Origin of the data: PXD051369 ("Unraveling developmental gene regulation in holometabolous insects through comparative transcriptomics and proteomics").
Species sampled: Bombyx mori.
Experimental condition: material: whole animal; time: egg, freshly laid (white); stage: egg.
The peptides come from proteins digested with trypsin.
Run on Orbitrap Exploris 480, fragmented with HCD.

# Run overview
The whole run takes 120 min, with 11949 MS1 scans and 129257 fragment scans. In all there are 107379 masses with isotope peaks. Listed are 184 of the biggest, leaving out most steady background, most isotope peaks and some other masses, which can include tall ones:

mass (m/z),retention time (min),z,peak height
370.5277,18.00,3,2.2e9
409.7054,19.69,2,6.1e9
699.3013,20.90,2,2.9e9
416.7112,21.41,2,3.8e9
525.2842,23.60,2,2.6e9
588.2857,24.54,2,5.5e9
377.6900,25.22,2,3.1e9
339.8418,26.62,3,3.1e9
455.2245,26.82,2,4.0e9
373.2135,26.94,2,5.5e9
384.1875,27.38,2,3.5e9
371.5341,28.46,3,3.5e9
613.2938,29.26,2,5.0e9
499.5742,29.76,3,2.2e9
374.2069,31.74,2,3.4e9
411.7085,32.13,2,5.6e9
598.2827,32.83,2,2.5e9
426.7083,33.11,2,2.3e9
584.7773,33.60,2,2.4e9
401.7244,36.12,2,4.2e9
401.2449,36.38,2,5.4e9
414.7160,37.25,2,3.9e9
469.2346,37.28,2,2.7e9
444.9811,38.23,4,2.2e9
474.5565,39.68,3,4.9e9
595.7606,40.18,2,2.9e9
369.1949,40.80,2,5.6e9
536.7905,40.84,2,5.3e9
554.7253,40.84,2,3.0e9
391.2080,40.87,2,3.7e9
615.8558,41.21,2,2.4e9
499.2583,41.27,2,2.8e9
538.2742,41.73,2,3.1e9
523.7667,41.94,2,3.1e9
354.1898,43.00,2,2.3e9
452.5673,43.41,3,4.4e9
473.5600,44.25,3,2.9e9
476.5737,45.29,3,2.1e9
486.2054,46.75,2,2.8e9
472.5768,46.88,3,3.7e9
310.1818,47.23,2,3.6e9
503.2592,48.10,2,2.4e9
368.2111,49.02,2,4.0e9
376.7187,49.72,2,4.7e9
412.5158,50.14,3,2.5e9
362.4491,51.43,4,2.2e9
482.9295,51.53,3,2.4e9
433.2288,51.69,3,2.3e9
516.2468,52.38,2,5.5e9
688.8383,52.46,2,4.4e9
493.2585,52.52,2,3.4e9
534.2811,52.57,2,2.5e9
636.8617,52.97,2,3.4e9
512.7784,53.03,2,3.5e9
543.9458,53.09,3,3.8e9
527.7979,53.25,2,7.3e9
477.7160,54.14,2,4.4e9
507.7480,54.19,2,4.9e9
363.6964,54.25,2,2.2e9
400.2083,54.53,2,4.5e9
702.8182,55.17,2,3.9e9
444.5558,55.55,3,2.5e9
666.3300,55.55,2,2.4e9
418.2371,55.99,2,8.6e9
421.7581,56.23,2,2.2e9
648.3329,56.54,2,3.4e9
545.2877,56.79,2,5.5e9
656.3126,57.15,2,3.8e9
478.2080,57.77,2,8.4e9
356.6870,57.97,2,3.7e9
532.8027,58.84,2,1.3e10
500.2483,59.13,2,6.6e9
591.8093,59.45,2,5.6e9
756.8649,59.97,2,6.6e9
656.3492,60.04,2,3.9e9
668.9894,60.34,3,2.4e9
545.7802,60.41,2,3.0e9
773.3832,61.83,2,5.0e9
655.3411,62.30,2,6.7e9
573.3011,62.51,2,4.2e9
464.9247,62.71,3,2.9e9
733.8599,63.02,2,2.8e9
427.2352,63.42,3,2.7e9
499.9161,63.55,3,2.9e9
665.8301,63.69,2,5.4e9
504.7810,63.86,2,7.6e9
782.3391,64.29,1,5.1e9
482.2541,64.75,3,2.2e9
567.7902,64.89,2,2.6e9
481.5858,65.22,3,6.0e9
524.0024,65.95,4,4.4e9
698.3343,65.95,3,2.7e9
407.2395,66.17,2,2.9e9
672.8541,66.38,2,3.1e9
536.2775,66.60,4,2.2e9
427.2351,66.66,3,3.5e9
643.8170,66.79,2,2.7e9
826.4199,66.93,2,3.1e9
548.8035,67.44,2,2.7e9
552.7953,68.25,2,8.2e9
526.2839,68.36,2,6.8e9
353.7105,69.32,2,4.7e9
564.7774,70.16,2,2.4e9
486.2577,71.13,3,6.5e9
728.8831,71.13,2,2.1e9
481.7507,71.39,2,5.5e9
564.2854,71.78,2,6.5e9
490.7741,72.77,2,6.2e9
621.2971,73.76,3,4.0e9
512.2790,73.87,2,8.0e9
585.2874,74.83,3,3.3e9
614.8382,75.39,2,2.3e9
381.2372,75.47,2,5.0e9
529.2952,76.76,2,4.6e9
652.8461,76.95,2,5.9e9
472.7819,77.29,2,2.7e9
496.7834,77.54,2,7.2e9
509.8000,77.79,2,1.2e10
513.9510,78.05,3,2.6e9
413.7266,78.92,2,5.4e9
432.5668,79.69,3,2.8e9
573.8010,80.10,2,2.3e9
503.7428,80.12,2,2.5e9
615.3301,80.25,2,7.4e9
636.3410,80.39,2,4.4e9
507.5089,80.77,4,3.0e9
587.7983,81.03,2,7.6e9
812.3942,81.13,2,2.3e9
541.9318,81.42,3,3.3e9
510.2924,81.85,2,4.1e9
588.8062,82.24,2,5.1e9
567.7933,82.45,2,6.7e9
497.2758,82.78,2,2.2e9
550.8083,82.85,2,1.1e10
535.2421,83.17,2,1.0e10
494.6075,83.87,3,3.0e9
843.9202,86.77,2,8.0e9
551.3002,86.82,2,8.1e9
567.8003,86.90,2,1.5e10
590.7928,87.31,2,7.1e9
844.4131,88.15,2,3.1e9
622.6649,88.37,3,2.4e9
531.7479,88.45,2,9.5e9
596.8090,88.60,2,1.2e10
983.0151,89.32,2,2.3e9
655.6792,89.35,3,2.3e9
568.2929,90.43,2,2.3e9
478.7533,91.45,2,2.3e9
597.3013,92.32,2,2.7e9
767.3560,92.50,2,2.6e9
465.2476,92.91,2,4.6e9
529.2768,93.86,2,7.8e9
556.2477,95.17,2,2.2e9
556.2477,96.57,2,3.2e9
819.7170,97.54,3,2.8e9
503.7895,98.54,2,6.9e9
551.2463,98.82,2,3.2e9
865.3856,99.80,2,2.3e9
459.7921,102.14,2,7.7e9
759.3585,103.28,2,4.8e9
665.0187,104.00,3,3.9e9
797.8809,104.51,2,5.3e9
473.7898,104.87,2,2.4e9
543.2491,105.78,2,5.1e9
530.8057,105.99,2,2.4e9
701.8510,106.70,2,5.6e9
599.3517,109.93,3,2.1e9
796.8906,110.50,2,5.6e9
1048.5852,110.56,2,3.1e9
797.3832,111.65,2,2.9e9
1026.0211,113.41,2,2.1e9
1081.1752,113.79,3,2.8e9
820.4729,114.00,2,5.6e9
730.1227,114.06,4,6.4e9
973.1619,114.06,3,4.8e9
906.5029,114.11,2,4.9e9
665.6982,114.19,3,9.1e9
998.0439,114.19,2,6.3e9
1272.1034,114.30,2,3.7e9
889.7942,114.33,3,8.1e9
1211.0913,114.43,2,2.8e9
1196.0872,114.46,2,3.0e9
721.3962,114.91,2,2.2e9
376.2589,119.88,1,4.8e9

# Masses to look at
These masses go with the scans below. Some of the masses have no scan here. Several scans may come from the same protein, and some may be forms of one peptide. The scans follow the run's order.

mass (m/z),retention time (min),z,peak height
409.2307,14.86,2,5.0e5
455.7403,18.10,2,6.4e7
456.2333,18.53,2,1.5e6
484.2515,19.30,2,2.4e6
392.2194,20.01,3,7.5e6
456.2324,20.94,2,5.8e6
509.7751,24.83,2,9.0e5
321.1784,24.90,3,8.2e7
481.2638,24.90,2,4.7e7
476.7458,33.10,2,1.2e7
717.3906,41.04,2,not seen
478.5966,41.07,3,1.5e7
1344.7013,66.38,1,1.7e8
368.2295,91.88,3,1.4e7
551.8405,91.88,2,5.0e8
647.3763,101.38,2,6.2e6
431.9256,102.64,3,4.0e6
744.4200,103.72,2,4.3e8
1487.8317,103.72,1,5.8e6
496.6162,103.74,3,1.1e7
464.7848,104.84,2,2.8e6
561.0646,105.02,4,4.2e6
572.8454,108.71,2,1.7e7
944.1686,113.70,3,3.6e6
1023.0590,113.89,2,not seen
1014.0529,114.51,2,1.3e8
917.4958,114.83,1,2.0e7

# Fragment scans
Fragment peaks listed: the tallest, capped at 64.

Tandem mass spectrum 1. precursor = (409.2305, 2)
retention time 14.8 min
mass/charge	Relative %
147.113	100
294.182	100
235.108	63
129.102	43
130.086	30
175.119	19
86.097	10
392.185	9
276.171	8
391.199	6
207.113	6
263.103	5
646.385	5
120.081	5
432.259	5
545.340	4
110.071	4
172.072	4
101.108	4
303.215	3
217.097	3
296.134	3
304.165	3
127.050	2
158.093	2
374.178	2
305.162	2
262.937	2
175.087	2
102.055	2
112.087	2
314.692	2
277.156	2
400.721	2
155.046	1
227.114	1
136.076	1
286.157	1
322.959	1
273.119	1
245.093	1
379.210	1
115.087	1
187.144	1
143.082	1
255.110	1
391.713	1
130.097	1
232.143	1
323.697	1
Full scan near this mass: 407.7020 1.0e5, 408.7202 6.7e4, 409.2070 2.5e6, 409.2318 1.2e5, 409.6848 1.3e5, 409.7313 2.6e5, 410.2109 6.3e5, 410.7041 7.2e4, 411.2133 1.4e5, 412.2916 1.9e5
Peaks accounted for:
* 86.097 = Imm-L/I
* 101.108 = Imm-K
* 102.055 = Imm-E
* 112.087 = Imm-R-NH3
* 155.046 = b2-NH3
* 158.093 = y1-NH3
* 172.072 = b2
* 175.119 = y1
* 255.110 = b3-H2O
* 273.119 = b3
* 303.215 = y2
* 314.692 = y5-H2O++
* 323.697 = y5++
* 400.721 = precursor-NH3++
* 432.259 = y3
* 545.340 = y4
* 646.385 = y5
Putative IDs: {"GNTLEKR": "more likely than not, 75%"}
Source protein: Apolipophorin protein (I, G1UIS8), if the peptide is right

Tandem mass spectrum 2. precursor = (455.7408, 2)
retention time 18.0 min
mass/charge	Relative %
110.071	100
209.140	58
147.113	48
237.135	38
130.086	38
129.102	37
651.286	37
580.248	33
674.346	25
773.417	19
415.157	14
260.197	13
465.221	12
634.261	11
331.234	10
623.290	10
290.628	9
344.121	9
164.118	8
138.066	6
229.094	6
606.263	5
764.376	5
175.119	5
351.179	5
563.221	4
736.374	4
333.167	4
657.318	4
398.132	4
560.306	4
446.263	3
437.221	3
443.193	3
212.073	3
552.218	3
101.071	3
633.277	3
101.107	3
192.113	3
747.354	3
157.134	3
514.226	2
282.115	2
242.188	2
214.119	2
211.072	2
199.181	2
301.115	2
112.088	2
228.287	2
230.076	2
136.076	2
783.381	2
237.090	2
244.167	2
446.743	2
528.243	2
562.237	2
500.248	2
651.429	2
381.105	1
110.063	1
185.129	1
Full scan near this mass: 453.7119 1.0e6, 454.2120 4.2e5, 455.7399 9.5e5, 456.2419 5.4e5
Peaks accounted for:
* 101.107 = Imm-K
* 110.071 = Imm-H
* 129.102 = y1-H2O
* 130.086 = y1-NH3
* 147.113 = y1
* 157.134 = int(AL-CO)
* 185.129 = int(AL)
* 209.140 = a2
* 214.119 = int(VN)
* 229.094 = int(NN)
* 230.076 = int(ND)
* 237.135 = b2
* 242.188 = y2-H2O
* 260.197 = y2
* 282.115 = b5-NH3++
* 290.628 = b5++
* 301.115 = int(NDA)
* 331.234 = y3
* 333.167 = b3-H2O
* 344.121 = int(NND)
* 351.179 = b3
* 415.157 = int(NNDA)
* 446.263 = y4
* 465.221 = b4
* 560.306 = y5
* 562.237 = b5-H2O
* 563.221 = b5-NH3
* 580.248 = b5
* 623.290 = a6
* 633.277 = b6-H2O
* 634.261 = b6-NH3
* 651.286 = b6
* 657.318 = y6-NH3
* 674.346 = y6
* 736.374 = a7
* 764.376 = b7
* 773.417 = y7
Putative IDs: {"HVNNDALK": "almost certain, 99%"}
Source protein: Apolipophorin protein (I, G1UIS8)

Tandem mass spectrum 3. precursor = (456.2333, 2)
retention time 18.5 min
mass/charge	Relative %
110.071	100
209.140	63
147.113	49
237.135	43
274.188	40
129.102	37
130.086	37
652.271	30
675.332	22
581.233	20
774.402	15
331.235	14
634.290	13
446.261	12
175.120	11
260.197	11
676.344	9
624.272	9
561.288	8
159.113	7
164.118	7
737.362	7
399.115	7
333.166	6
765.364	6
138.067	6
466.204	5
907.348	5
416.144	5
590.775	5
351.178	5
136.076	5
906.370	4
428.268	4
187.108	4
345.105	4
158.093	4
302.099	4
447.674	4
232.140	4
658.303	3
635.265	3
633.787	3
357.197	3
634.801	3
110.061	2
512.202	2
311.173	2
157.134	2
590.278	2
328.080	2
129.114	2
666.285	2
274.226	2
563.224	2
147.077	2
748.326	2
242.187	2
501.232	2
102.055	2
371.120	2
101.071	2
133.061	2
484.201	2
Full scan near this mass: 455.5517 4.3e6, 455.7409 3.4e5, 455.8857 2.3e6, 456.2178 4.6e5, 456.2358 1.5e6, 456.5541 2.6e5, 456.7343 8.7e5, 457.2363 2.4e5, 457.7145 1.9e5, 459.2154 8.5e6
Compared with scan 2, this peptide measures about 0.99 Da heavier. Shared peaks include scan 2's b2, b3, y1, y2, y3 and y4. Moved by the same mass: that scan's b4 to 466.204, b5 to 581.233, b6 to 652.271, y5 to 561.288, y6 to 675.332.
Peaks accounted for:
* 110.071 = Imm-H
* 129.102 = y1-H2O
* 130.086 = y1-NH3
* 147.113 = y1
* 209.140 = a2
* 237.135 = b2
* 242.187 = y2-H2O
* 260.197 = y2
* 302.099 = int(N(deam)DA)
* 331.235 = y3
* 333.166 = b3-H2O
* 345.105 = int(NN(deam)D)
* 351.178 = b3
* 416.144 = int(NN(deam)DA)
* 446.261 = y4
* 466.204 = b4
* 561.288 = y5
* 563.224 = b5-H2O
* 581.233 = b5
* 624.272 = a6
* 652.271 = b6
* 658.303 = y6-NH3
* 675.332 = y6
* 748.326 = b7-NH3
* 774.402 = y7
Putative IDs: {"HVNN(deam)DALK": "almost certain, 99%"}
Source protein: Apolipophorin protein (I, G1UIS8)

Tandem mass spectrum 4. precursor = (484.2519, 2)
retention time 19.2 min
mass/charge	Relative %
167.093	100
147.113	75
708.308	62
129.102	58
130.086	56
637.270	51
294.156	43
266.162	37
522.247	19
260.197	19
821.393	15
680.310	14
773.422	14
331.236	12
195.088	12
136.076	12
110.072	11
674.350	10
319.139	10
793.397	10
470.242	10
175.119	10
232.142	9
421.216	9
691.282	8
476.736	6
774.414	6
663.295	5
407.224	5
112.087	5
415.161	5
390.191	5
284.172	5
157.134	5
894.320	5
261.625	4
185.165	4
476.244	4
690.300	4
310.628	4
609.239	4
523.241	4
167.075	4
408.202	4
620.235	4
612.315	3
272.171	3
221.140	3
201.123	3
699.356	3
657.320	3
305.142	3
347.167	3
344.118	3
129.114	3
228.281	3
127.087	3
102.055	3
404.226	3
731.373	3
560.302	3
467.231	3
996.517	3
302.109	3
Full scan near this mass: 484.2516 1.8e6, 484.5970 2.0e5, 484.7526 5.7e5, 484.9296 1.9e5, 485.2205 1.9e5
Peaks accounted for:
* 110.072 = Imm-H
* 129.102 = y1-H2O
* 130.086 = y1-NH3
* 147.113 = y1
* 167.093 = a1
* 195.088 = b1
* 260.197 = y2
* 261.625 = b4++
* 266.162 = a2
* 294.156 = b2
* 310.628 = b5-NH3++
* 319.139 = b5++
* 331.236 = y3
* 344.118 = int(NND)
* 390.191 = b3-H2O
* 408.202 = b3
* 415.161 = int(NNDA)
* 522.247 = b4
* 560.302 = y5
* 637.270 = b5
* 657.320 = y6-NH3
* 674.350 = y6
* 680.310 = a6
* 690.300 = b6-H2O
* 691.282 = b6-NH3
* 708.308 = b6
* 773.422 = y7
* 793.397 = a7
* 821.393 = b7
Putative IDs: {"(cam)-HVNNDALK": "about even, 45%", "H(cam)VNNDALK": "about even, 45%"}
Positional isomers that this scan does not fully resolve.
Source protein: Apolipophorin protein (I, G1UIS8)

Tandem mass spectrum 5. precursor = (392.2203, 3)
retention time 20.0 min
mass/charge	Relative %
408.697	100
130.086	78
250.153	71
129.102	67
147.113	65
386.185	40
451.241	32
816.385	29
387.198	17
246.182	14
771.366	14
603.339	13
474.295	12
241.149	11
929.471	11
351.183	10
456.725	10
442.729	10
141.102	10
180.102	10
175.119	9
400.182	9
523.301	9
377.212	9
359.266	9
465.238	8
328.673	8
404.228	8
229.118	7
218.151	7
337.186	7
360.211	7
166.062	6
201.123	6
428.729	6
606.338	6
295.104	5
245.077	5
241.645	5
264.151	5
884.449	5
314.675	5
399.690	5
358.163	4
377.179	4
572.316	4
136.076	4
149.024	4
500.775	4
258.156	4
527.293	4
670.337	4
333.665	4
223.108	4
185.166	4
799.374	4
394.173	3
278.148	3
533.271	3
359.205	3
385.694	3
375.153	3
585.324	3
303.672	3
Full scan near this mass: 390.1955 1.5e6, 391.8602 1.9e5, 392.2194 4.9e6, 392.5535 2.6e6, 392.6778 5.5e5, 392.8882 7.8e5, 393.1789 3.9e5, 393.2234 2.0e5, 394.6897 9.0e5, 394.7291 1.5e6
Peaks accounted for:
* 129.102 = y1-H2O
* 130.086 = y1-NH3
* 147.113 = y1
* 201.123 = int(DL-CO)
* 229.118 = int(DL)
* 245.077 = int(ED)
* 246.182 = y2
* 258.156 = b2
* 278.148 = b4-NH3++
* 351.183 = b5++
* 358.163 = int(EDL)
* 359.205 = a3
* 359.266 = y3
* 387.198 = b3
* 399.690 = b6-H2O++
* 400.182 = b6-NH3++
* 408.697 = b6++
* 456.725 = b7-NH3++
* 465.238 = b7++
* 474.295 = y4
* 572.316 = b4
* 585.324 = y5-H2O
* 603.339 = y5
* 816.385 = b6
* 929.471 = b7
Putative IDs: {"RTEK(cam)EDLVK": "more likely than not, 75%"}
Source protein: Apolipophorin protein (I, G1UIS8), if the peptide is right

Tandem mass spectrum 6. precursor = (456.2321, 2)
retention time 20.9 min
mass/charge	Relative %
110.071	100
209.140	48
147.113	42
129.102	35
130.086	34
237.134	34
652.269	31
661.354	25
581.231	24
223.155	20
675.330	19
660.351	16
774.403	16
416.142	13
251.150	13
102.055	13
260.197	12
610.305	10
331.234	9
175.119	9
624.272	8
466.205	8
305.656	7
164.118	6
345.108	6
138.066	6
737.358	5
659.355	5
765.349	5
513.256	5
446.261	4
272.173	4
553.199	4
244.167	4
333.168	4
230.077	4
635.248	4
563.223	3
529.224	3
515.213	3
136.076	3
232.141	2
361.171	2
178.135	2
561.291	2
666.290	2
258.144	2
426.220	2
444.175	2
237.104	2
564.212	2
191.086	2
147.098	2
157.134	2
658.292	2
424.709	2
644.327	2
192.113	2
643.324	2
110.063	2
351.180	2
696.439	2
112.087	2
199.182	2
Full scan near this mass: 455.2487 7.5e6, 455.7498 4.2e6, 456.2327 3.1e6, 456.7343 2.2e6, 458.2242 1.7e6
Same precursor as scan 3, but 2 min later. Shared peaks include that scan's b6, y1, y2, y3, y4, y5, y6 and y7.
Peaks accounted for:
* 110.071 = Imm-H
* 129.102 = y1-H2O
* 130.086 = y1-NH3
* 147.113 = y1
* 209.140 = a2
* 230.077 = int(NN(deam))
* 237.134 = b2
* 260.197 = y2
* 331.234 = y3
* 333.168 = b3-H2O
* 351.180 = b3
* 416.142 = int(NN(deam)DA)
* 444.175 = int(VNN(deam)D)
* 446.261 = y4
* 466.205 = b4
* 561.291 = y5
* 563.223 = b5-H2O
* 581.231 = b5
* 624.272 = a6
* 635.248 = b6-NH3
* 652.269 = b6
* 675.330 = y6
* 737.358 = a7
* 765.349 = b7
* 774.403 = y7
Putative IDs: {"HVNN(deam)DALK": "almost certain, 99%"}
Source protein: Apolipophorin protein (I, G1UIS8)

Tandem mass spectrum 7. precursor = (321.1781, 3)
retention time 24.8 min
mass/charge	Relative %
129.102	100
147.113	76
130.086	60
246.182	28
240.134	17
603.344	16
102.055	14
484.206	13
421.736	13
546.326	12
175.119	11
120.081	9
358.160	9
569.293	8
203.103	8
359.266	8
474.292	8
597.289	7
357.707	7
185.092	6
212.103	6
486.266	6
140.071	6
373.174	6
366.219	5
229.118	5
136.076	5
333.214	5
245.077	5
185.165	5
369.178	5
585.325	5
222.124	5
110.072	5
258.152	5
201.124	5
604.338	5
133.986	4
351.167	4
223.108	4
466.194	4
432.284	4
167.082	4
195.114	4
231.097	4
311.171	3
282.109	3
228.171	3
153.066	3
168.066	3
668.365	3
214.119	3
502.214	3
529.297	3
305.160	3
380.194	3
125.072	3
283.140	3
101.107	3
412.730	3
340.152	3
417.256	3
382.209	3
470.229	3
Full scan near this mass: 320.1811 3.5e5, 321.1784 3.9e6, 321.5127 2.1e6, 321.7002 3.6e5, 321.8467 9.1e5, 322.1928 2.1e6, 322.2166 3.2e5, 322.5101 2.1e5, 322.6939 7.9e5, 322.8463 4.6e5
Peaks accounted for:
* 101.107 = Imm-K
* 102.055 = Imm-E
* 129.102 = y1-H2O
* 130.086 = y1-NH3
* 147.113 = y1
* 203.103 = a2
* 228.171 = y2-H2O
* 231.097 = b2
* 246.182 = y2
* 340.152 = int(EDL-H2O)
* 357.707 = y6-NH3++
* 358.160 = int(EDL)
* 359.266 = y3
* 366.219 = y6++
* 373.174 = int(KED)
* 421.736 = y7-H2O++
* 470.229 = b4-H2O
* 474.292 = y4
* 502.214 = int(EKED)
* 585.325 = y5-H2O
Putative IDs: {"TEKEDLVK": "almost certain, 99%"}
Source protein: Apolipophorin protein (I, G1UIS8)

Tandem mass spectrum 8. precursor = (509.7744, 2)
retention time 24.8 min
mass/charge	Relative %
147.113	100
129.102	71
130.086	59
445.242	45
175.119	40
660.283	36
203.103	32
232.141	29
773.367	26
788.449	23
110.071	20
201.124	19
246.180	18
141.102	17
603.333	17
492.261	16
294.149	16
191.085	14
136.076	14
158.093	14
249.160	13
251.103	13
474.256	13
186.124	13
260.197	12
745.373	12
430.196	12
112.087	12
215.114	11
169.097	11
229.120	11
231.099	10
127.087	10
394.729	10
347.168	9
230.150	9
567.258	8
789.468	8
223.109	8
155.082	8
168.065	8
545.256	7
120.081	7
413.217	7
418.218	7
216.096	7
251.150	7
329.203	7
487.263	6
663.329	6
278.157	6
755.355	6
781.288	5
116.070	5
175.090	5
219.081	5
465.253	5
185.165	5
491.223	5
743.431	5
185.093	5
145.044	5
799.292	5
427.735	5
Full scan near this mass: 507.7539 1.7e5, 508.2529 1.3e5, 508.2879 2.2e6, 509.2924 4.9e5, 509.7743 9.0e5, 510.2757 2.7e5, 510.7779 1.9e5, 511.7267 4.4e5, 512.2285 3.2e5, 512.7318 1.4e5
Relative to scan 7, this peptide measures about 57.02 Da heavier. The peaks in common include that scan's b2, y1 and y2. Shifted by that mass, divided by the ion's charge: that scan's y6++ to 394.729.
Peaks accounted for:
* 129.102 = y1-H2O
* 130.086 = y1-NH3
* 147.113 = y1
* 203.103 = a2
* 231.099 = b2
* 246.180 = y2
* 394.729 = y6++
* 545.256 = b4
* 603.333 = y5
* 660.283 = b5
* 745.373 = a6
* 755.355 = b6-H2O
* 773.367 = b6
* 788.449 = y6
Putative IDs: {"TEK(cam)EDLVK": "more likely than not, 75%"}
Source protein: Apolipophorin protein (I, G1UIS8), if the peptide is right

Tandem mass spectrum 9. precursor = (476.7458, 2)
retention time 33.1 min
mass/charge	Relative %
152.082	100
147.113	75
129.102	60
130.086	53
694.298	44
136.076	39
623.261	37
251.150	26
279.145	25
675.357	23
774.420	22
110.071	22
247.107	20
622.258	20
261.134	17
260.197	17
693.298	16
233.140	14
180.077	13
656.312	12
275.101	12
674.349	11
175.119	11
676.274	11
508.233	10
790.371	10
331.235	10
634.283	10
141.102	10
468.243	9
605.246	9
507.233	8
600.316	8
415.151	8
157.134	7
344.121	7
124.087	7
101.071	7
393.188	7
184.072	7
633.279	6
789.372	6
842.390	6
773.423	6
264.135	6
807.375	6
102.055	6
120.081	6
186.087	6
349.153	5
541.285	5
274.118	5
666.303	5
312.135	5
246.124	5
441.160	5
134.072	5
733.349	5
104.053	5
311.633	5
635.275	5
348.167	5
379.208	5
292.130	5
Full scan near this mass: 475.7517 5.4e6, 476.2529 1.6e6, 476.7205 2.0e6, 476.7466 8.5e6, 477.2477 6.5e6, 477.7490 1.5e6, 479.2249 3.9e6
Against scan 2, the neutral mass is about 42.01 Da heavier. Shared peaks include that scan's y1, y2, y3, y6 and y7. Moved by the same mass, divided by the ion's charge: that scan's b2 to 279.145, b3 to 393.188, b4 to 507.233, b5 to 622.258, b5++ to 311.633.
Peaks accounted for:
* 110.071 = Imm-H
* 129.102 = y1-H2O
* 130.086 = y1-NH3
* 147.113 = y1
* 152.082 = a1
* 180.077 = b1
* 251.150 = a2
* 260.197 = y2
* 261.134 = b2-H2O
* 279.145 = b2
* 311.633 = b5++
* 331.235 = y3
* 344.121 = int(NND)
* 393.188 = b3
* 507.233 = b4
* 622.258 = b5
* 674.349 = y6
* 676.274 = b6-NH3
* 693.298 = b6
* 773.423 = y7
Putative IDs: {"(ac)-HVNNDALK": "highly likely, 90%"}
Source protein: Apolipophorin protein (I, G1UIS8)

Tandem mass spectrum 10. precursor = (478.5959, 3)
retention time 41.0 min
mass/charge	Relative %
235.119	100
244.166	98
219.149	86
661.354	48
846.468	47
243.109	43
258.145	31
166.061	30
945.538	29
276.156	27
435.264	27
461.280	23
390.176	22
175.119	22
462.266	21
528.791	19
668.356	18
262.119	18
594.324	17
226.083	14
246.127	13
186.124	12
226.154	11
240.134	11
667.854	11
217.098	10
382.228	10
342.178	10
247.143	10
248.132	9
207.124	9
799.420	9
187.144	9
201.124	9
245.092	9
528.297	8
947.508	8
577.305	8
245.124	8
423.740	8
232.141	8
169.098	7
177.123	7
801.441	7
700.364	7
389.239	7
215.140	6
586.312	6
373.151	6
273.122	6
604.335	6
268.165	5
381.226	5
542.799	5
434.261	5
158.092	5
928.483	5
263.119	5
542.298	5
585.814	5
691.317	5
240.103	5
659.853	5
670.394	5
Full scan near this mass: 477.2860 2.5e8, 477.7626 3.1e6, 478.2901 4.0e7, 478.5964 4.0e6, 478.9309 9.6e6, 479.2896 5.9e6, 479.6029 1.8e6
Peaks accounted for:
* 219.149 = a2
* 247.143 = b2
* 258.145 = y2-H2O
* 273.122 = int(GNT)
* 276.156 = y2
* 342.178 = int(NQV)
* 389.239 = y3
* 390.176 = int(FNQ)
* 423.740 = y7++
* 528.297 = y9-H2O++
* 528.791 = y9-NH3++
* 585.814 = y10-NH3++
* 586.312 = y5-H2O
* 594.324 = y10++
* 604.335 = y5
* 661.354 = y6
* 667.854 = y11++
* 846.468 = y7
* 945.538 = y8
Putative IDs: {"VFNQVK(cam)GNTLEK": "highly likely, 90%"}
Source protein: Apolipophorin protein (I, G1UIS8)

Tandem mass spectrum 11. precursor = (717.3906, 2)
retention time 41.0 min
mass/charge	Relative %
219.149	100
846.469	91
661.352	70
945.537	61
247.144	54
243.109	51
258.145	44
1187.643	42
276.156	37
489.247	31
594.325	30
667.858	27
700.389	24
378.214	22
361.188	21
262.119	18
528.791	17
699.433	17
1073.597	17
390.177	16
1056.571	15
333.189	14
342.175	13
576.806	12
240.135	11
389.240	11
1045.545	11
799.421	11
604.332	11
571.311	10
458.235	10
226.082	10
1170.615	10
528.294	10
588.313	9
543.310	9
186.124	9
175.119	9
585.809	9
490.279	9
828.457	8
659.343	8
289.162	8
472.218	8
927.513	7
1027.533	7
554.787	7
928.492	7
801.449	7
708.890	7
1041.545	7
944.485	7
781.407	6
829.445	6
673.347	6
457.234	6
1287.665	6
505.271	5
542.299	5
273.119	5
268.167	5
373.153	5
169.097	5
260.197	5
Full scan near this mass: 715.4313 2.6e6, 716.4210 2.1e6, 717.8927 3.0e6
The same neutral mass as scan 10, at another charge and at about the same time. Shared peaks include that scan's y2, y3, y5, y6, y7, y8, y10++ and y11++.
Peaks accounted for:
* 219.149 = a2
* 243.109 = int(NQ)
* 247.144 = b2
* 258.145 = y2-H2O
* 262.119 = int(FN)
* 273.119 = int(GNT)
* 276.156 = y2
* 333.189 = a3
* 342.175 = int(NQV)
* 361.188 = b3
* 378.214 = b6-H2O++
* 389.240 = y3
* 390.177 = int(FNQ)
* 458.235 = int(K(cam)GNT)
* 472.218 = b4-NH3
* 489.247 = b4
* 528.294 = y9-H2O++
* 528.791 = y9-NH3++
* 585.809 = y10-NH3++
* 588.313 = b5
* 594.325 = y10++
* 604.332 = y5
* 659.343 = y11-NH3++
* 661.352 = y6
* 667.858 = y11++
* 828.457 = y7-H2O
* 829.445 = y7-NH3
* 846.469 = y7
* 945.537 = y8
* 1027.533 = b9-H2O
* 1045.545 = b9
* 1056.571 = y9-NH3
* 1073.597 = y9
* 1170.615 = y10-NH3
* 1187.643 = y10
* 1287.665 = b11
Putative IDs: {"VFNQVK(cam)GNTLEK": "highly likely, 90%"}
Source protein: Apolipophorin protein (I, G1UIS8)

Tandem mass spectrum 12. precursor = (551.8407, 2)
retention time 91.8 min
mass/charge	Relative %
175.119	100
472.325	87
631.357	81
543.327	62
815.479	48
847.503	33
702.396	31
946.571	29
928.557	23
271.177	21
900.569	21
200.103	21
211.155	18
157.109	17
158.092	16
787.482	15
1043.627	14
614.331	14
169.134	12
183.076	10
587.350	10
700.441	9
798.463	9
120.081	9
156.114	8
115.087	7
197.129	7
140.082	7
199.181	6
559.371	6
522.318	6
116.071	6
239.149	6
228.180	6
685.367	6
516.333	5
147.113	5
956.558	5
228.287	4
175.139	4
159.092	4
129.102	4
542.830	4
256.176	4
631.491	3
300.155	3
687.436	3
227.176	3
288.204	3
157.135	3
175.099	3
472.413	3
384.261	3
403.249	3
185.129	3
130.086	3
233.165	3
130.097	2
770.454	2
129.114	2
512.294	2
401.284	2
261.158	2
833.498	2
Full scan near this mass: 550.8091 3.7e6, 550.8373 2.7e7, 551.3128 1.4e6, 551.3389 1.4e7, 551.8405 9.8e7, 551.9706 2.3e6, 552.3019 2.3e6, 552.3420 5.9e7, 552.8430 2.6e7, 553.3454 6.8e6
Peaks accounted for:
* 120.081 = Imm-F
* 129.114 = a1
* 157.109 = y1-H2O
* 157.135 = int(AL-CO)
* 158.092 = y1-NH3
* 175.119 = y1
* 185.129 = int(AL)
* 199.181 = int(LL-CO)
* 227.176 = int(LL)
* 228.180 = a2
* 233.165 = int(FL-CO)
* 239.149 = b2-NH3
* 256.176 = b2
* 261.158 = int(FL)
* 271.177 = y2-NH3
* 288.204 = y2
* 300.155 = int(LDA)
* 384.261 = y3-NH3
* 401.284 = y3
* 403.249 = b3
* 472.325 = y4
* 516.333 = b4
* 542.830 = precursor-H2O++
* 543.327 = precursor-NH3++
* 587.350 = y5
* 614.331 = b5-NH3
* 631.357 = b5
* 685.367 = b6-NH3
* 700.441 = y6
* 702.396 = b6
* 787.482 = a7
* 798.463 = b7-NH3
* 815.479 = b7
* 847.503 = y7
* 900.569 = a8
* 928.557 = b8
* 946.571 = y8
Putative IDs: {"RVFLDALLR": "almost certain, 99%"}
Source protein: Apolipophorin protein (I, G1UIS8)

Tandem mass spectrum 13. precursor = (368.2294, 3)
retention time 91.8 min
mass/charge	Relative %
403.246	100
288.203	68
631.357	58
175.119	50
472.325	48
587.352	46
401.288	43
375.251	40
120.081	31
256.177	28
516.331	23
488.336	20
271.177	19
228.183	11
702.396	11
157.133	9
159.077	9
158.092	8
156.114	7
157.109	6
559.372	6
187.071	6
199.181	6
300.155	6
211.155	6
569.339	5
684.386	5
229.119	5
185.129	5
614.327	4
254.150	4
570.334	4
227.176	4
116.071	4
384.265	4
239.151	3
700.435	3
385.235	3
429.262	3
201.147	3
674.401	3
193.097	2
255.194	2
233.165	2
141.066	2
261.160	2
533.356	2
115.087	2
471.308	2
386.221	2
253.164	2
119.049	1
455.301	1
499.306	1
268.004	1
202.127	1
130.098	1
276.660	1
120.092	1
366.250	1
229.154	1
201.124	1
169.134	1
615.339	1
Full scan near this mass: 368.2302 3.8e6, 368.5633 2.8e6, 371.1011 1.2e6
Same neutral mass as scan 12, at another charge and at about the same time. Recurring here: scan 12's b5, b6, y1, y2, y3, y4, y5 and y6.
Peaks accounted for:
* 120.081 = b2-NH3++
* 157.109 = y1-H2O
* 157.133 = int(AL-CO)
* 158.092 = y1-NH3
* 159.077 = int(DA-CO)
* 175.119 = y1
* 185.129 = int(AL)
* 187.071 = int(DA)
* 199.181 = int(LL-CO)
* 201.124 = int(LD-CO)
* 201.147 = y3++
* 202.127 = b3++
* 227.176 = int(LL)
* 228.183 = a2
* 229.119 = int(LD)
* 233.165 = int(FL-CO)
* 239.151 = b2-NH3
* 256.177 = b2
* 261.160 = int(FL)
* 271.177 = y2-NH3
* 288.203 = y2
* 300.155 = int(LDA)
* 375.251 = a3
* 384.265 = y3-NH3
* 385.235 = b3-H2O
* 386.221 = b3-NH3
* 401.288 = y3
* 403.246 = b3
* 455.301 = y4-NH3
* 472.325 = y4
* 488.336 = a4
* 499.306 = b4-NH3
* 516.331 = b4
* 569.339 = y5-H2O
* 587.352 = y5
* 614.327 = b5-NH3
* 631.357 = b5
* 674.401 = a6
* 684.386 = b6-H2O
* 700.435 = y6
* 702.396 = b6
Putative IDs: {"RVFLDALLR": "almost certain, 99%"}
Source protein: Apolipophorin protein (I, G1UIS8)

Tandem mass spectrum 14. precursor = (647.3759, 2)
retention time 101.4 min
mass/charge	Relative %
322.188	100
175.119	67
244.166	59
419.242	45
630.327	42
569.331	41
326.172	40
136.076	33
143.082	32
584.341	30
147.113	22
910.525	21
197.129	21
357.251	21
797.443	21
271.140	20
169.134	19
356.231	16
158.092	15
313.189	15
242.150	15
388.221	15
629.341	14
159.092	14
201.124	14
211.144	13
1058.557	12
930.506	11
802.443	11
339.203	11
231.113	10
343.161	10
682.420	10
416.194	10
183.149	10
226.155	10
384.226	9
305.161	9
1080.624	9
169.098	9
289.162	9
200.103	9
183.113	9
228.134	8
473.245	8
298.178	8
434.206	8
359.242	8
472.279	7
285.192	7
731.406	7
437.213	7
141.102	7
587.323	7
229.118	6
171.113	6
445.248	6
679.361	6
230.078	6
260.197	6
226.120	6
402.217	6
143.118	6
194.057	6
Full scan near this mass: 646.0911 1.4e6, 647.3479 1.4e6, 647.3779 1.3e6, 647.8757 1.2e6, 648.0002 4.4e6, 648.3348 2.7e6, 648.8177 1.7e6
Peaks accounted for:
* 143.082 = b2
* 147.113 = y1
* 200.103 = int(AAG)
* 226.155 = y2-H2O
* 242.150 = int(AGL)
* 244.166 = y2
* 271.140 = b4
* 313.189 = int(AAGL)
* 326.172 = int(DLP)
* 356.231 = a5
* 357.251 = y3
* 384.226 = b5
* 472.279 = y4
* 569.331 = y5
* 682.420 = y6
* 797.443 = y7
* 910.525 = y8
* 1080.624 = y10
Putative IDs: {"AAAGLLDLPN(deam)LPK": "almost certain, 99%"}
Source protein: Apolipophorin protein (I, G1UIS8)

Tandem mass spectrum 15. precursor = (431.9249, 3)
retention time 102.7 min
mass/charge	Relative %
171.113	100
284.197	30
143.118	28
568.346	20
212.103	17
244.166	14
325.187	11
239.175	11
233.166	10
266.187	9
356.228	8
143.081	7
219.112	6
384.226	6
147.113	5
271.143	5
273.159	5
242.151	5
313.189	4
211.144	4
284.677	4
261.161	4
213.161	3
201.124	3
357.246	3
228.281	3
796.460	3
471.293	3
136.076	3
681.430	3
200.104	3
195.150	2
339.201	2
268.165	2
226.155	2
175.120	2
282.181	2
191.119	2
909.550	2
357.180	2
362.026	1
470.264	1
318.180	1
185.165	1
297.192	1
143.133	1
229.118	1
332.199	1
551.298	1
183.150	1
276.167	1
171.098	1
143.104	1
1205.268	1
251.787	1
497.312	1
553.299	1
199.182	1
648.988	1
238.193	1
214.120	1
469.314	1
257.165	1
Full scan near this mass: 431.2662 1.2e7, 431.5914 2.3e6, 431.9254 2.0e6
Peaks accounted for:
* 143.081 = b2
* 147.113 = y1
* 200.104 = int(AAG)
* 214.120 = b3
* 226.155 = y2-H2O
* 242.151 = int(AGL)
* 244.166 = y2
* 271.143 = b4
* 276.167 = y5-NH3++
* 284.197 = int(GLL)
* 284.677 = y5++
* 313.189 = int(AAGL)
* 325.187 = int(LPN)
* 356.228 = a5
* 357.246 = y3
* 384.226 = b5
* 469.314 = a6
* 471.293 = y4
* 497.312 = b6
* 568.346 = y5
* 681.430 = y6
* 796.460 = y7
* 909.550 = y8
Putative IDs: {"AAAGLLDLPNLPK isolated at M+1": "almost certain, 99%"}
Source protein: Apolipophorin protein (I, G1UIS8)

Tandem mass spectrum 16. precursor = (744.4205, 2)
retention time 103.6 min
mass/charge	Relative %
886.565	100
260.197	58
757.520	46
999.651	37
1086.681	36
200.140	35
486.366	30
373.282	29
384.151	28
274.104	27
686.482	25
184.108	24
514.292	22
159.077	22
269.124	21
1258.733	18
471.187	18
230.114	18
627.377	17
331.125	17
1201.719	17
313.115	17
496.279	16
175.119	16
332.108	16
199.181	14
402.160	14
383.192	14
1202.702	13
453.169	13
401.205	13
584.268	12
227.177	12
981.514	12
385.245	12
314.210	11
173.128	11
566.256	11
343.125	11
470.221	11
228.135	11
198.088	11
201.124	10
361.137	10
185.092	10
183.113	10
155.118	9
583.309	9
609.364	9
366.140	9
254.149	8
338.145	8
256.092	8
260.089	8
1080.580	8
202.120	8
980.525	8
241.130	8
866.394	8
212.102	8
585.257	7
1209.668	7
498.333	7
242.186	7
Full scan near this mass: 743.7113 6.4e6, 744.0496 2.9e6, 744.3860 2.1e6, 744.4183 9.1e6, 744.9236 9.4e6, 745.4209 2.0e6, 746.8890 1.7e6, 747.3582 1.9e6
Peaks accounted for:
* 159.077 = int(GT)
* 173.128 = int(SI-CO)
* 183.113 = int(SI-H2O)
* 199.181 = int(IL-CO)
* 201.124 = int(SI)
* 202.120 = a3
* 212.102 = b3-H2O
* 227.177 = int(IL)
* 230.114 = b3
* 242.186 = y2-H2O
* 256.092 = int(TGD-H2O)
* 260.089 = int(GDS)
* 260.197 = y2
* 269.124 = b4-H2O
* 274.104 = int(TGD)
* 314.210 = int(SIL)
* 331.125 = int(GTGD)
* 361.137 = int(TGDS)
* 373.282 = y3
* 384.151 = b5-H2O
* 385.245 = int(ASIL)
* 401.205 = int(SIEA)
* 402.160 = b5
* 471.187 = b6-H2O
* 486.366 = y4
* 584.268 = b7-H2O
* 686.482 = y6
* 757.520 = y7
* 886.565 = y8
* 999.651 = y9
* 1086.681 = y10
* 1258.733 = y12
Putative IDs: {"AGTGDSIEASILILK": "almost certain, 99%"}
Source protein: Apolipophorin protein (I, G1UIS8)

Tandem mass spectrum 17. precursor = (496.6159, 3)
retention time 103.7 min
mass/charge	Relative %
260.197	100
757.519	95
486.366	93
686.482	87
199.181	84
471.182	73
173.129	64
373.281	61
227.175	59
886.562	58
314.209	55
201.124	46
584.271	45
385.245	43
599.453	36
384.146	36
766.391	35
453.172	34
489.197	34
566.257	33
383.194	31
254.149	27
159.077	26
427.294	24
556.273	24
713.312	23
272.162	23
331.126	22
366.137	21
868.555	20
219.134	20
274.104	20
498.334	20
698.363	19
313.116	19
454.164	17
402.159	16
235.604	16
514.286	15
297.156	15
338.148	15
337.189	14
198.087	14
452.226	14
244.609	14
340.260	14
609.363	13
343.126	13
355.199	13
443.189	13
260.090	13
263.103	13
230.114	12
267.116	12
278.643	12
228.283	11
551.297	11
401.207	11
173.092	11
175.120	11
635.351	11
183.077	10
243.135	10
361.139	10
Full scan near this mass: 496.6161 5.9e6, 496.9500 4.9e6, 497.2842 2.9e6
Same neutral mass as scan 16, in a different charge state and at about the same time. Shared peaks include scan 16's b3, b5, y2, y3, y4, y6, y7 and y8.
Peaks accounted for:
* 159.077 = int(GT)
* 173.129 = int(SI-CO)
* 199.181 = int(IL-CO)
* 201.124 = int(SI)
* 227.175 = int(IL)
* 230.114 = b3
* 243.135 = int(IE)
* 254.149 = int(ASI-H2O)
* 260.090 = int(GDS)
* 260.197 = y2
* 272.162 = int(ASI)
* 274.104 = int(TGD)
* 314.209 = int(SIL)
* 331.126 = int(GTGD)
* 340.260 = int(ILI)
* 361.139 = int(TGDS)
* 373.281 = y3
* 385.245 = int(ASIL)
* 402.159 = b5
* 427.294 = int(SILI)
* 471.182 = b6-H2O
* 486.366 = y4
* 489.197 = b6
* 584.271 = b7-H2O
* 599.453 = y5
* 686.482 = y6
* 713.312 = b8-H2O
* 757.519 = y7
* 868.555 = y8-H2O
* 886.562 = y8
Putative IDs: {"AGTGDSIEASILILK": "almost certain, 99%"}
Source protein: Apolipophorin protein (I, G1UIS8)

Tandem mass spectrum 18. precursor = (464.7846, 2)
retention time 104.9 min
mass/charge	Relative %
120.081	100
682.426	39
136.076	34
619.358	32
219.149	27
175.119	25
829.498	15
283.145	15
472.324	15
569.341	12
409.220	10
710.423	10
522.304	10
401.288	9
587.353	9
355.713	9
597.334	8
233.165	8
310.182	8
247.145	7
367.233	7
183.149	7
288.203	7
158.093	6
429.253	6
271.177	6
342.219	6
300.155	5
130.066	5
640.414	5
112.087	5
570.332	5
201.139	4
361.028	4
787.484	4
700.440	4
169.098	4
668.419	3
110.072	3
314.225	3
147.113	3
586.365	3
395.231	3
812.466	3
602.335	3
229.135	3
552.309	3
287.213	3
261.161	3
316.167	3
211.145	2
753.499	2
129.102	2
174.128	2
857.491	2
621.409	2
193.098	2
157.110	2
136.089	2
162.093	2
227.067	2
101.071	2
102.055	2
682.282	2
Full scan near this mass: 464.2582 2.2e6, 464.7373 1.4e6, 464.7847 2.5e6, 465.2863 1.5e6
Against scan 13, the neutral mass is about 174.11 Da lighter. Recurring here: that scan's y1, y2, y3 and y4.
Peaks accounted for:
* 112.087 = Imm-R-NH3
* 120.081 = Imm-F
* 157.110 = y1-H2O
* 158.093 = y1-NH3
* 175.119 = y1
* 219.149 = a2
* 229.135 = b2-H2O
* 233.165 = int(FL-CO)
* 247.145 = b2
* 261.161 = int(FL)
* 271.177 = y2-NH3
* 288.203 = y2
* 342.219 = b3-H2O
* 395.231 = int(LD(-h2o)AL)
* 401.288 = y3
* 472.324 = y4
* 569.341 = y5
* 682.426 = y6
* 812.466 = y7-NH3
* 829.498 = y7
Putative IDs: {"VFLD(-h2o)ALLR": "highly likely, 85%"}
Source protein: Apolipophorin protein (I, G1UIS8)

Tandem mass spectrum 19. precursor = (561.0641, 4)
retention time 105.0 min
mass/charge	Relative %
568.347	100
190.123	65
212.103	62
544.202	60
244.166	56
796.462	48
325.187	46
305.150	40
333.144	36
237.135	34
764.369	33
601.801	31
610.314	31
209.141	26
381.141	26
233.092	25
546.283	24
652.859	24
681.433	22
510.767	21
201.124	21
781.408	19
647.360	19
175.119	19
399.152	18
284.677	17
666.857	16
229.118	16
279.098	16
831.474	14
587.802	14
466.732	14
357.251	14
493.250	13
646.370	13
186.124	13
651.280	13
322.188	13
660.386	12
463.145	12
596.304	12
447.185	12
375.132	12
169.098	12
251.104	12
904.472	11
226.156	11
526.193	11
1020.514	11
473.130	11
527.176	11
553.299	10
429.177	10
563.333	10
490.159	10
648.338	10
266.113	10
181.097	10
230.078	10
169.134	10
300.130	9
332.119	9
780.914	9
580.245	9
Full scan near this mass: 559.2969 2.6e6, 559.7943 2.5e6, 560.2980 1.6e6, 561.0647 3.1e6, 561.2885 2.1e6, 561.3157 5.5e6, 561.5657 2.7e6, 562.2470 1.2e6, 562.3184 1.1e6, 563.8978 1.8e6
Compared with scan 2, this peptide measures about 1330.76 Da heavier. The peaks in common include that scan's b2, b5, b6 and b7.
Peaks accounted for:
* 209.141 = a2
* 226.156 = y2-H2O
* 237.135 = b2
* 244.166 = y2
* 284.677 = y5++
* 325.187 = int(LPN)
* 357.251 = y3
* 466.732 = b8-NH3++
* 510.767 = b9++
* 546.283 = b10++
* 568.347 = y5
* 580.245 = b5
* 601.801 = b12-NH3++
* 610.314 = b12++
* 651.280 = b6
* 666.857 = b13++
* 681.433 = y6
* 764.369 = b7
* 780.914 = b15++
* 796.462 = y7
* 1020.514 = b9
Putative IDs: {"HVNNDALK(cam)AAAGLLDLPNLPK": "more likely than not, 75%"}
Source protein: Apolipophorin protein (I, G1UIS8), if the peptide is right

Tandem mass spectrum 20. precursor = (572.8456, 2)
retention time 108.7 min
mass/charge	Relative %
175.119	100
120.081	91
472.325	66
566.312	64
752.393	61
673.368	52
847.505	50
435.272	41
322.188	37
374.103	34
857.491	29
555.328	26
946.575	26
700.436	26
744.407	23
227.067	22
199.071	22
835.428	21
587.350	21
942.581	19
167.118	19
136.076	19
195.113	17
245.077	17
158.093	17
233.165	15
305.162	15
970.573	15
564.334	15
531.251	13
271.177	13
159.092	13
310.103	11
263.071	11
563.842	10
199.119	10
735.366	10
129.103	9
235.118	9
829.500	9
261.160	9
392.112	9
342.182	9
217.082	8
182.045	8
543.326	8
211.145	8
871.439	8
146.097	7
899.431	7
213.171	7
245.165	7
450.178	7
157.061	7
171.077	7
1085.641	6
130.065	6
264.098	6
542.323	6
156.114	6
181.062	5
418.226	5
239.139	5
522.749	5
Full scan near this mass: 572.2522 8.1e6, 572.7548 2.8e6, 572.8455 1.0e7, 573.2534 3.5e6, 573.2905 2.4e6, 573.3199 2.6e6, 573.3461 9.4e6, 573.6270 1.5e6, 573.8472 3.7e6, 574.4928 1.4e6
Against scan 12, the neutral mass is about 42.01 Da heavier. Recurring here: scan 12's y1, y4, y5, y6, y7 and y8. Shifted by that mass: scan 12's b5 to 673.368, b6 to 744.407, b7 to 857.491, b8 to 970.573.
Peaks accounted for:
* 120.081 = Imm-F
* 158.093 = y1-NH3
* 175.119 = y1
* 199.119 = b1
* 233.165 = int(FL-CO)
* 261.160 = int(FL)
* 271.177 = y2-NH3
* 472.325 = y4
* 563.842 = precursor-H2O++
* 564.334 = precursor-NH3++
* 587.350 = y5
* 673.368 = b5
* 700.436 = y6
* 744.407 = b6
* 829.500 = y7-H2O
* 847.505 = y7
* 857.491 = b7
* 942.581 = a8
* 946.575 = y8
* 970.573 = b8
Putative IDs: {"(ac)-RVFLDALLR": "highly likely, 85%"}
Source protein: Apolipophorin protein (I, G1UIS8)

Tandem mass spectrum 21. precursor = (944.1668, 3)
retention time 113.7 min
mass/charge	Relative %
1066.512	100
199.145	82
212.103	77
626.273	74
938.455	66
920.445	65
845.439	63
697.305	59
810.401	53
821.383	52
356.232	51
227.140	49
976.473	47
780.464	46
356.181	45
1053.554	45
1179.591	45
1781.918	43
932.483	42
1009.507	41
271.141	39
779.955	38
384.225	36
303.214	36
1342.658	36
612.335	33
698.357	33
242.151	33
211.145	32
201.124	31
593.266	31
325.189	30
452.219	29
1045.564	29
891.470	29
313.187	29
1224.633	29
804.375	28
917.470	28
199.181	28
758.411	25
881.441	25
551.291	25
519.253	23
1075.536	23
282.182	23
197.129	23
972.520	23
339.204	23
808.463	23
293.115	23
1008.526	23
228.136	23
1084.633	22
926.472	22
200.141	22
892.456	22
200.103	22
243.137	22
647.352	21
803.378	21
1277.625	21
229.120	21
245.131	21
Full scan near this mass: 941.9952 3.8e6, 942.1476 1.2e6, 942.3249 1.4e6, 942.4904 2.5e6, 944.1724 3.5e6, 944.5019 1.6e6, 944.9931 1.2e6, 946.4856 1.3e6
Peaks accounted for:
* 200.103 = int(AAG)
* 242.151 = int(AGL)
* 271.141 = b4
* 313.187 = int(AAGL)
* 325.189 = int(LPN)
* 356.232 = a5
* 384.225 = b5
* 612.335 = b7
* 626.273 = y5
* 697.305 = y6
* 810.401 = y7
* 881.441 = y8
* 891.470 = y17++
* 938.455 = y9
* 1009.507 = y10
* 1053.554 = y20++
* 1066.512 = y11
* 1179.591 = y12
* 1342.658 = y13
* 1781.918 = y17
Putative IDs: {"AAAGLLDLPNLPKDVYLGAGALAGAYC(cam)R": "almost certain, 99%"}
Source protein: Apolipophorin protein (I, G1UIS8)

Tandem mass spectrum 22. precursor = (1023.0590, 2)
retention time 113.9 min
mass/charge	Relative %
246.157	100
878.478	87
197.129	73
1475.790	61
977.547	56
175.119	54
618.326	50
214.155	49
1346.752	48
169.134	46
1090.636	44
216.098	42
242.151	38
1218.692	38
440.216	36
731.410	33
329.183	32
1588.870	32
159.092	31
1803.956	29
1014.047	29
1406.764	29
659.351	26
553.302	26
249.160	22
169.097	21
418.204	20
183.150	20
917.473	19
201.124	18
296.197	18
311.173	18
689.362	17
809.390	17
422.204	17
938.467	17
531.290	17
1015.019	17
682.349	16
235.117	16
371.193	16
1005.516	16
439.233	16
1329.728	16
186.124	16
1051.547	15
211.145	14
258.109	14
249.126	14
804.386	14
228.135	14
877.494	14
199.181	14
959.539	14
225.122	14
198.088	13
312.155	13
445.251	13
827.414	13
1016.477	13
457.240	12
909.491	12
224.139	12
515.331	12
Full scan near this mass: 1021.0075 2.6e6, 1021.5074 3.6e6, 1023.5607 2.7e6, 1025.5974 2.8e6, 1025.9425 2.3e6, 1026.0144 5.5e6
Peaks accounted for:
* 175.119 = y1
* 198.088 = int(SQ-H2O)
* 201.124 = int(LS)
* 214.155 = a2
* 216.098 = int(SQ)
* 224.139 = b2-H2O
* 225.122 = b2-NH3
* 242.151 = b2
* 246.157 = y2
* 258.109 = int(EQ)
* 311.173 = b3-H2O
* 312.155 = b3-NH3
* 329.183 = b3
* 371.193 = int(QLE)
* 418.204 = y4
* 439.233 = b4-H2O
* 440.216 = b4-NH3
* 457.240 = b4
* 531.290 = y5
* 553.302 = b5-NH3
* 618.326 = y6
* 682.349 = b6-NH3
* 731.410 = y7
* 827.414 = b7
* 878.478 = y8
* 938.467 = b8-NH3
* 959.539 = y9-H2O
* 977.547 = y9
* 1014.047 = precursor-H2O++
* 1051.547 = b9-NH3
* 1090.636 = y10
* 1218.692 = y11
* 1329.728 = y12-NH3
* 1346.752 = y12
* 1475.790 = y13
* 1588.870 = y14
* 1803.956 = y16
Putative IDs: {"QLSQLEQQLVFLSLGN(deam)AR": "almost certain, 99%"}
Source protein: Apolipophorin protein (I, G1UIS8)

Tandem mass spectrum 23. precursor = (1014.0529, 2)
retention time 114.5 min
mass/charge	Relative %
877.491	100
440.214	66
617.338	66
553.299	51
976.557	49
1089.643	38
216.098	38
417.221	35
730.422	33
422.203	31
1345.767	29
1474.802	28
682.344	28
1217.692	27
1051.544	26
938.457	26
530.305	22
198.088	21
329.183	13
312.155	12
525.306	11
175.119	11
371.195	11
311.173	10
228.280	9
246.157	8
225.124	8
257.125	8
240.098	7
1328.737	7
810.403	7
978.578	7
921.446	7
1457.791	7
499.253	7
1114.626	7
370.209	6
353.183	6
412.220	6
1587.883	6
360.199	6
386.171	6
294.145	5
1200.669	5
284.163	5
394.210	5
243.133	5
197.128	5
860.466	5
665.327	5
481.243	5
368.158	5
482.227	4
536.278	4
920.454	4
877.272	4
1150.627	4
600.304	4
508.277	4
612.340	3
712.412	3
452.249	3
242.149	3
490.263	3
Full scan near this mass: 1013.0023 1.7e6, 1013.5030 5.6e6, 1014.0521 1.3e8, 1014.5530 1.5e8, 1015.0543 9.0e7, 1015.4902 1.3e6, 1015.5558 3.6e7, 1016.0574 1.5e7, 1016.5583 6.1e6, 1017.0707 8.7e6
Peaks accounted for:
* 175.119 = y1
* 197.128 = a2
* 198.088 = int(SQ-H2O)
* 216.098 = int(SQ)
* 225.124 = b2
* 242.149 = int(QL)
* 243.133 = int(LE)
* 246.157 = y2
* 257.125 = int(QQ)
* 284.163 = a3
* 294.145 = b3-H2O
* 311.173 = int(LSQ-H2O)
* 312.155 = b3
* 329.183 = int(LSQ)
* 353.183 = int(QLE-H2O)
* 360.199 = y3
* 368.158 = int(EQQ-H2O)
* 370.209 = int(QQL)
* 371.195 = int(QLE)
* 386.171 = int(EQQ)
* 412.220 = a4
* 417.221 = y4
* 422.203 = b4-H2O
* 440.214 = b4
* 499.253 = int(QLEQ)
* 525.306 = a5
* 530.305 = y5
* 553.299 = b5
* 617.338 = y6
* 682.344 = b6
* 712.412 = y7-H2O
* 730.422 = y7
* 810.403 = b7
* 860.466 = y8-NH3
* 877.491 = y8
* 920.454 = b8-H2O
* 938.457 = b8
* 976.557 = y9
* 1051.544 = b9
* 1089.643 = y10
* 1200.669 = y11-NH3
* 1217.692 = y11
* 1328.737 = y12-NH3
* 1345.767 = y12
* 1474.802 = y13
* 1587.883 = y14
Putative IDs: {"(pyro)-QLSQLEQQLVFLSLGNAR": "almost certain, 99%"}
Source protein: Apolipophorin protein (I, G1UIS8)

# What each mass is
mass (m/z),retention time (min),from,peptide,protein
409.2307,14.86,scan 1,GNTLEKR (uncertain),"I, if the peptide is right"
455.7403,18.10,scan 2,HVNNDALK,I
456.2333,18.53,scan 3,HVNN(deam)DALK,I
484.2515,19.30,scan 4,(cam)-HVNNDALK (site uncertain),I
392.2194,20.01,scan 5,RTEK(cam)EDLVK (uncertain),"I, if the peptide is right"
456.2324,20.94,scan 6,HVNN(deam)DALK,I
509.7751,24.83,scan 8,TEK(cam)EDLVK (uncertain),"I, if the peptide is right"
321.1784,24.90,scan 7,TEKEDLVK,I
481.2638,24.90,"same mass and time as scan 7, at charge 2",TEKEDLVK,I
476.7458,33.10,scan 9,(ac)-HVNNDALK,I
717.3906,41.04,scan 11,VFNQVK(cam)GNTLEK,I
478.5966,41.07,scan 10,VFNQVK(cam)GNTLEK,I
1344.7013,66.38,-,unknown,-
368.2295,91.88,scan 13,RVFLDALLR,I
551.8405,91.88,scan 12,RVFLDALLR,I
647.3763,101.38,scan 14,AAAGLLDLPN(deam)LPK,I
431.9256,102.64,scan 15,AAAGLLDLPNLPK isolated at M+1,I
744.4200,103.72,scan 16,AGTGDSIEASILILK,I
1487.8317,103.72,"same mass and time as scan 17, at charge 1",AGTGDSIEASILILK,I
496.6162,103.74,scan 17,AGTGDSIEASILILK,I
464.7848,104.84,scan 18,VFLD(-h2o)ALLR,I
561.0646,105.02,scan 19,HVNNDALK(cam)AAAGLLDLPNLPK (uncertain),"I, if the peptide is right"
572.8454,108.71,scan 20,(ac)-RVFLDALLR,I
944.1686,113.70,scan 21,AAAGLLDLPNLPKDVYLGAGALAGAYC(cam)R,I
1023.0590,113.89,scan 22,QLSQLEQQLVFLSLGN(deam)AR,I
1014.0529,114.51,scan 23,(pyro)-QLSQLEQQLVFLSLGNAR,I
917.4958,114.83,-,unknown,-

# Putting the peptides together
- Scans 2, 3, 4, 6, 7, 9, 10, 11, 12, 13, 14, 15, 16, 17, 18, 20, 21, 22 and 23: 9 peptides of Apolipophorin protein (I, G1UIS8). These scans cover residues 327-370 and 373-426 of its 3317 residues. Scans 1, 5, 8 and 19 may belong here too.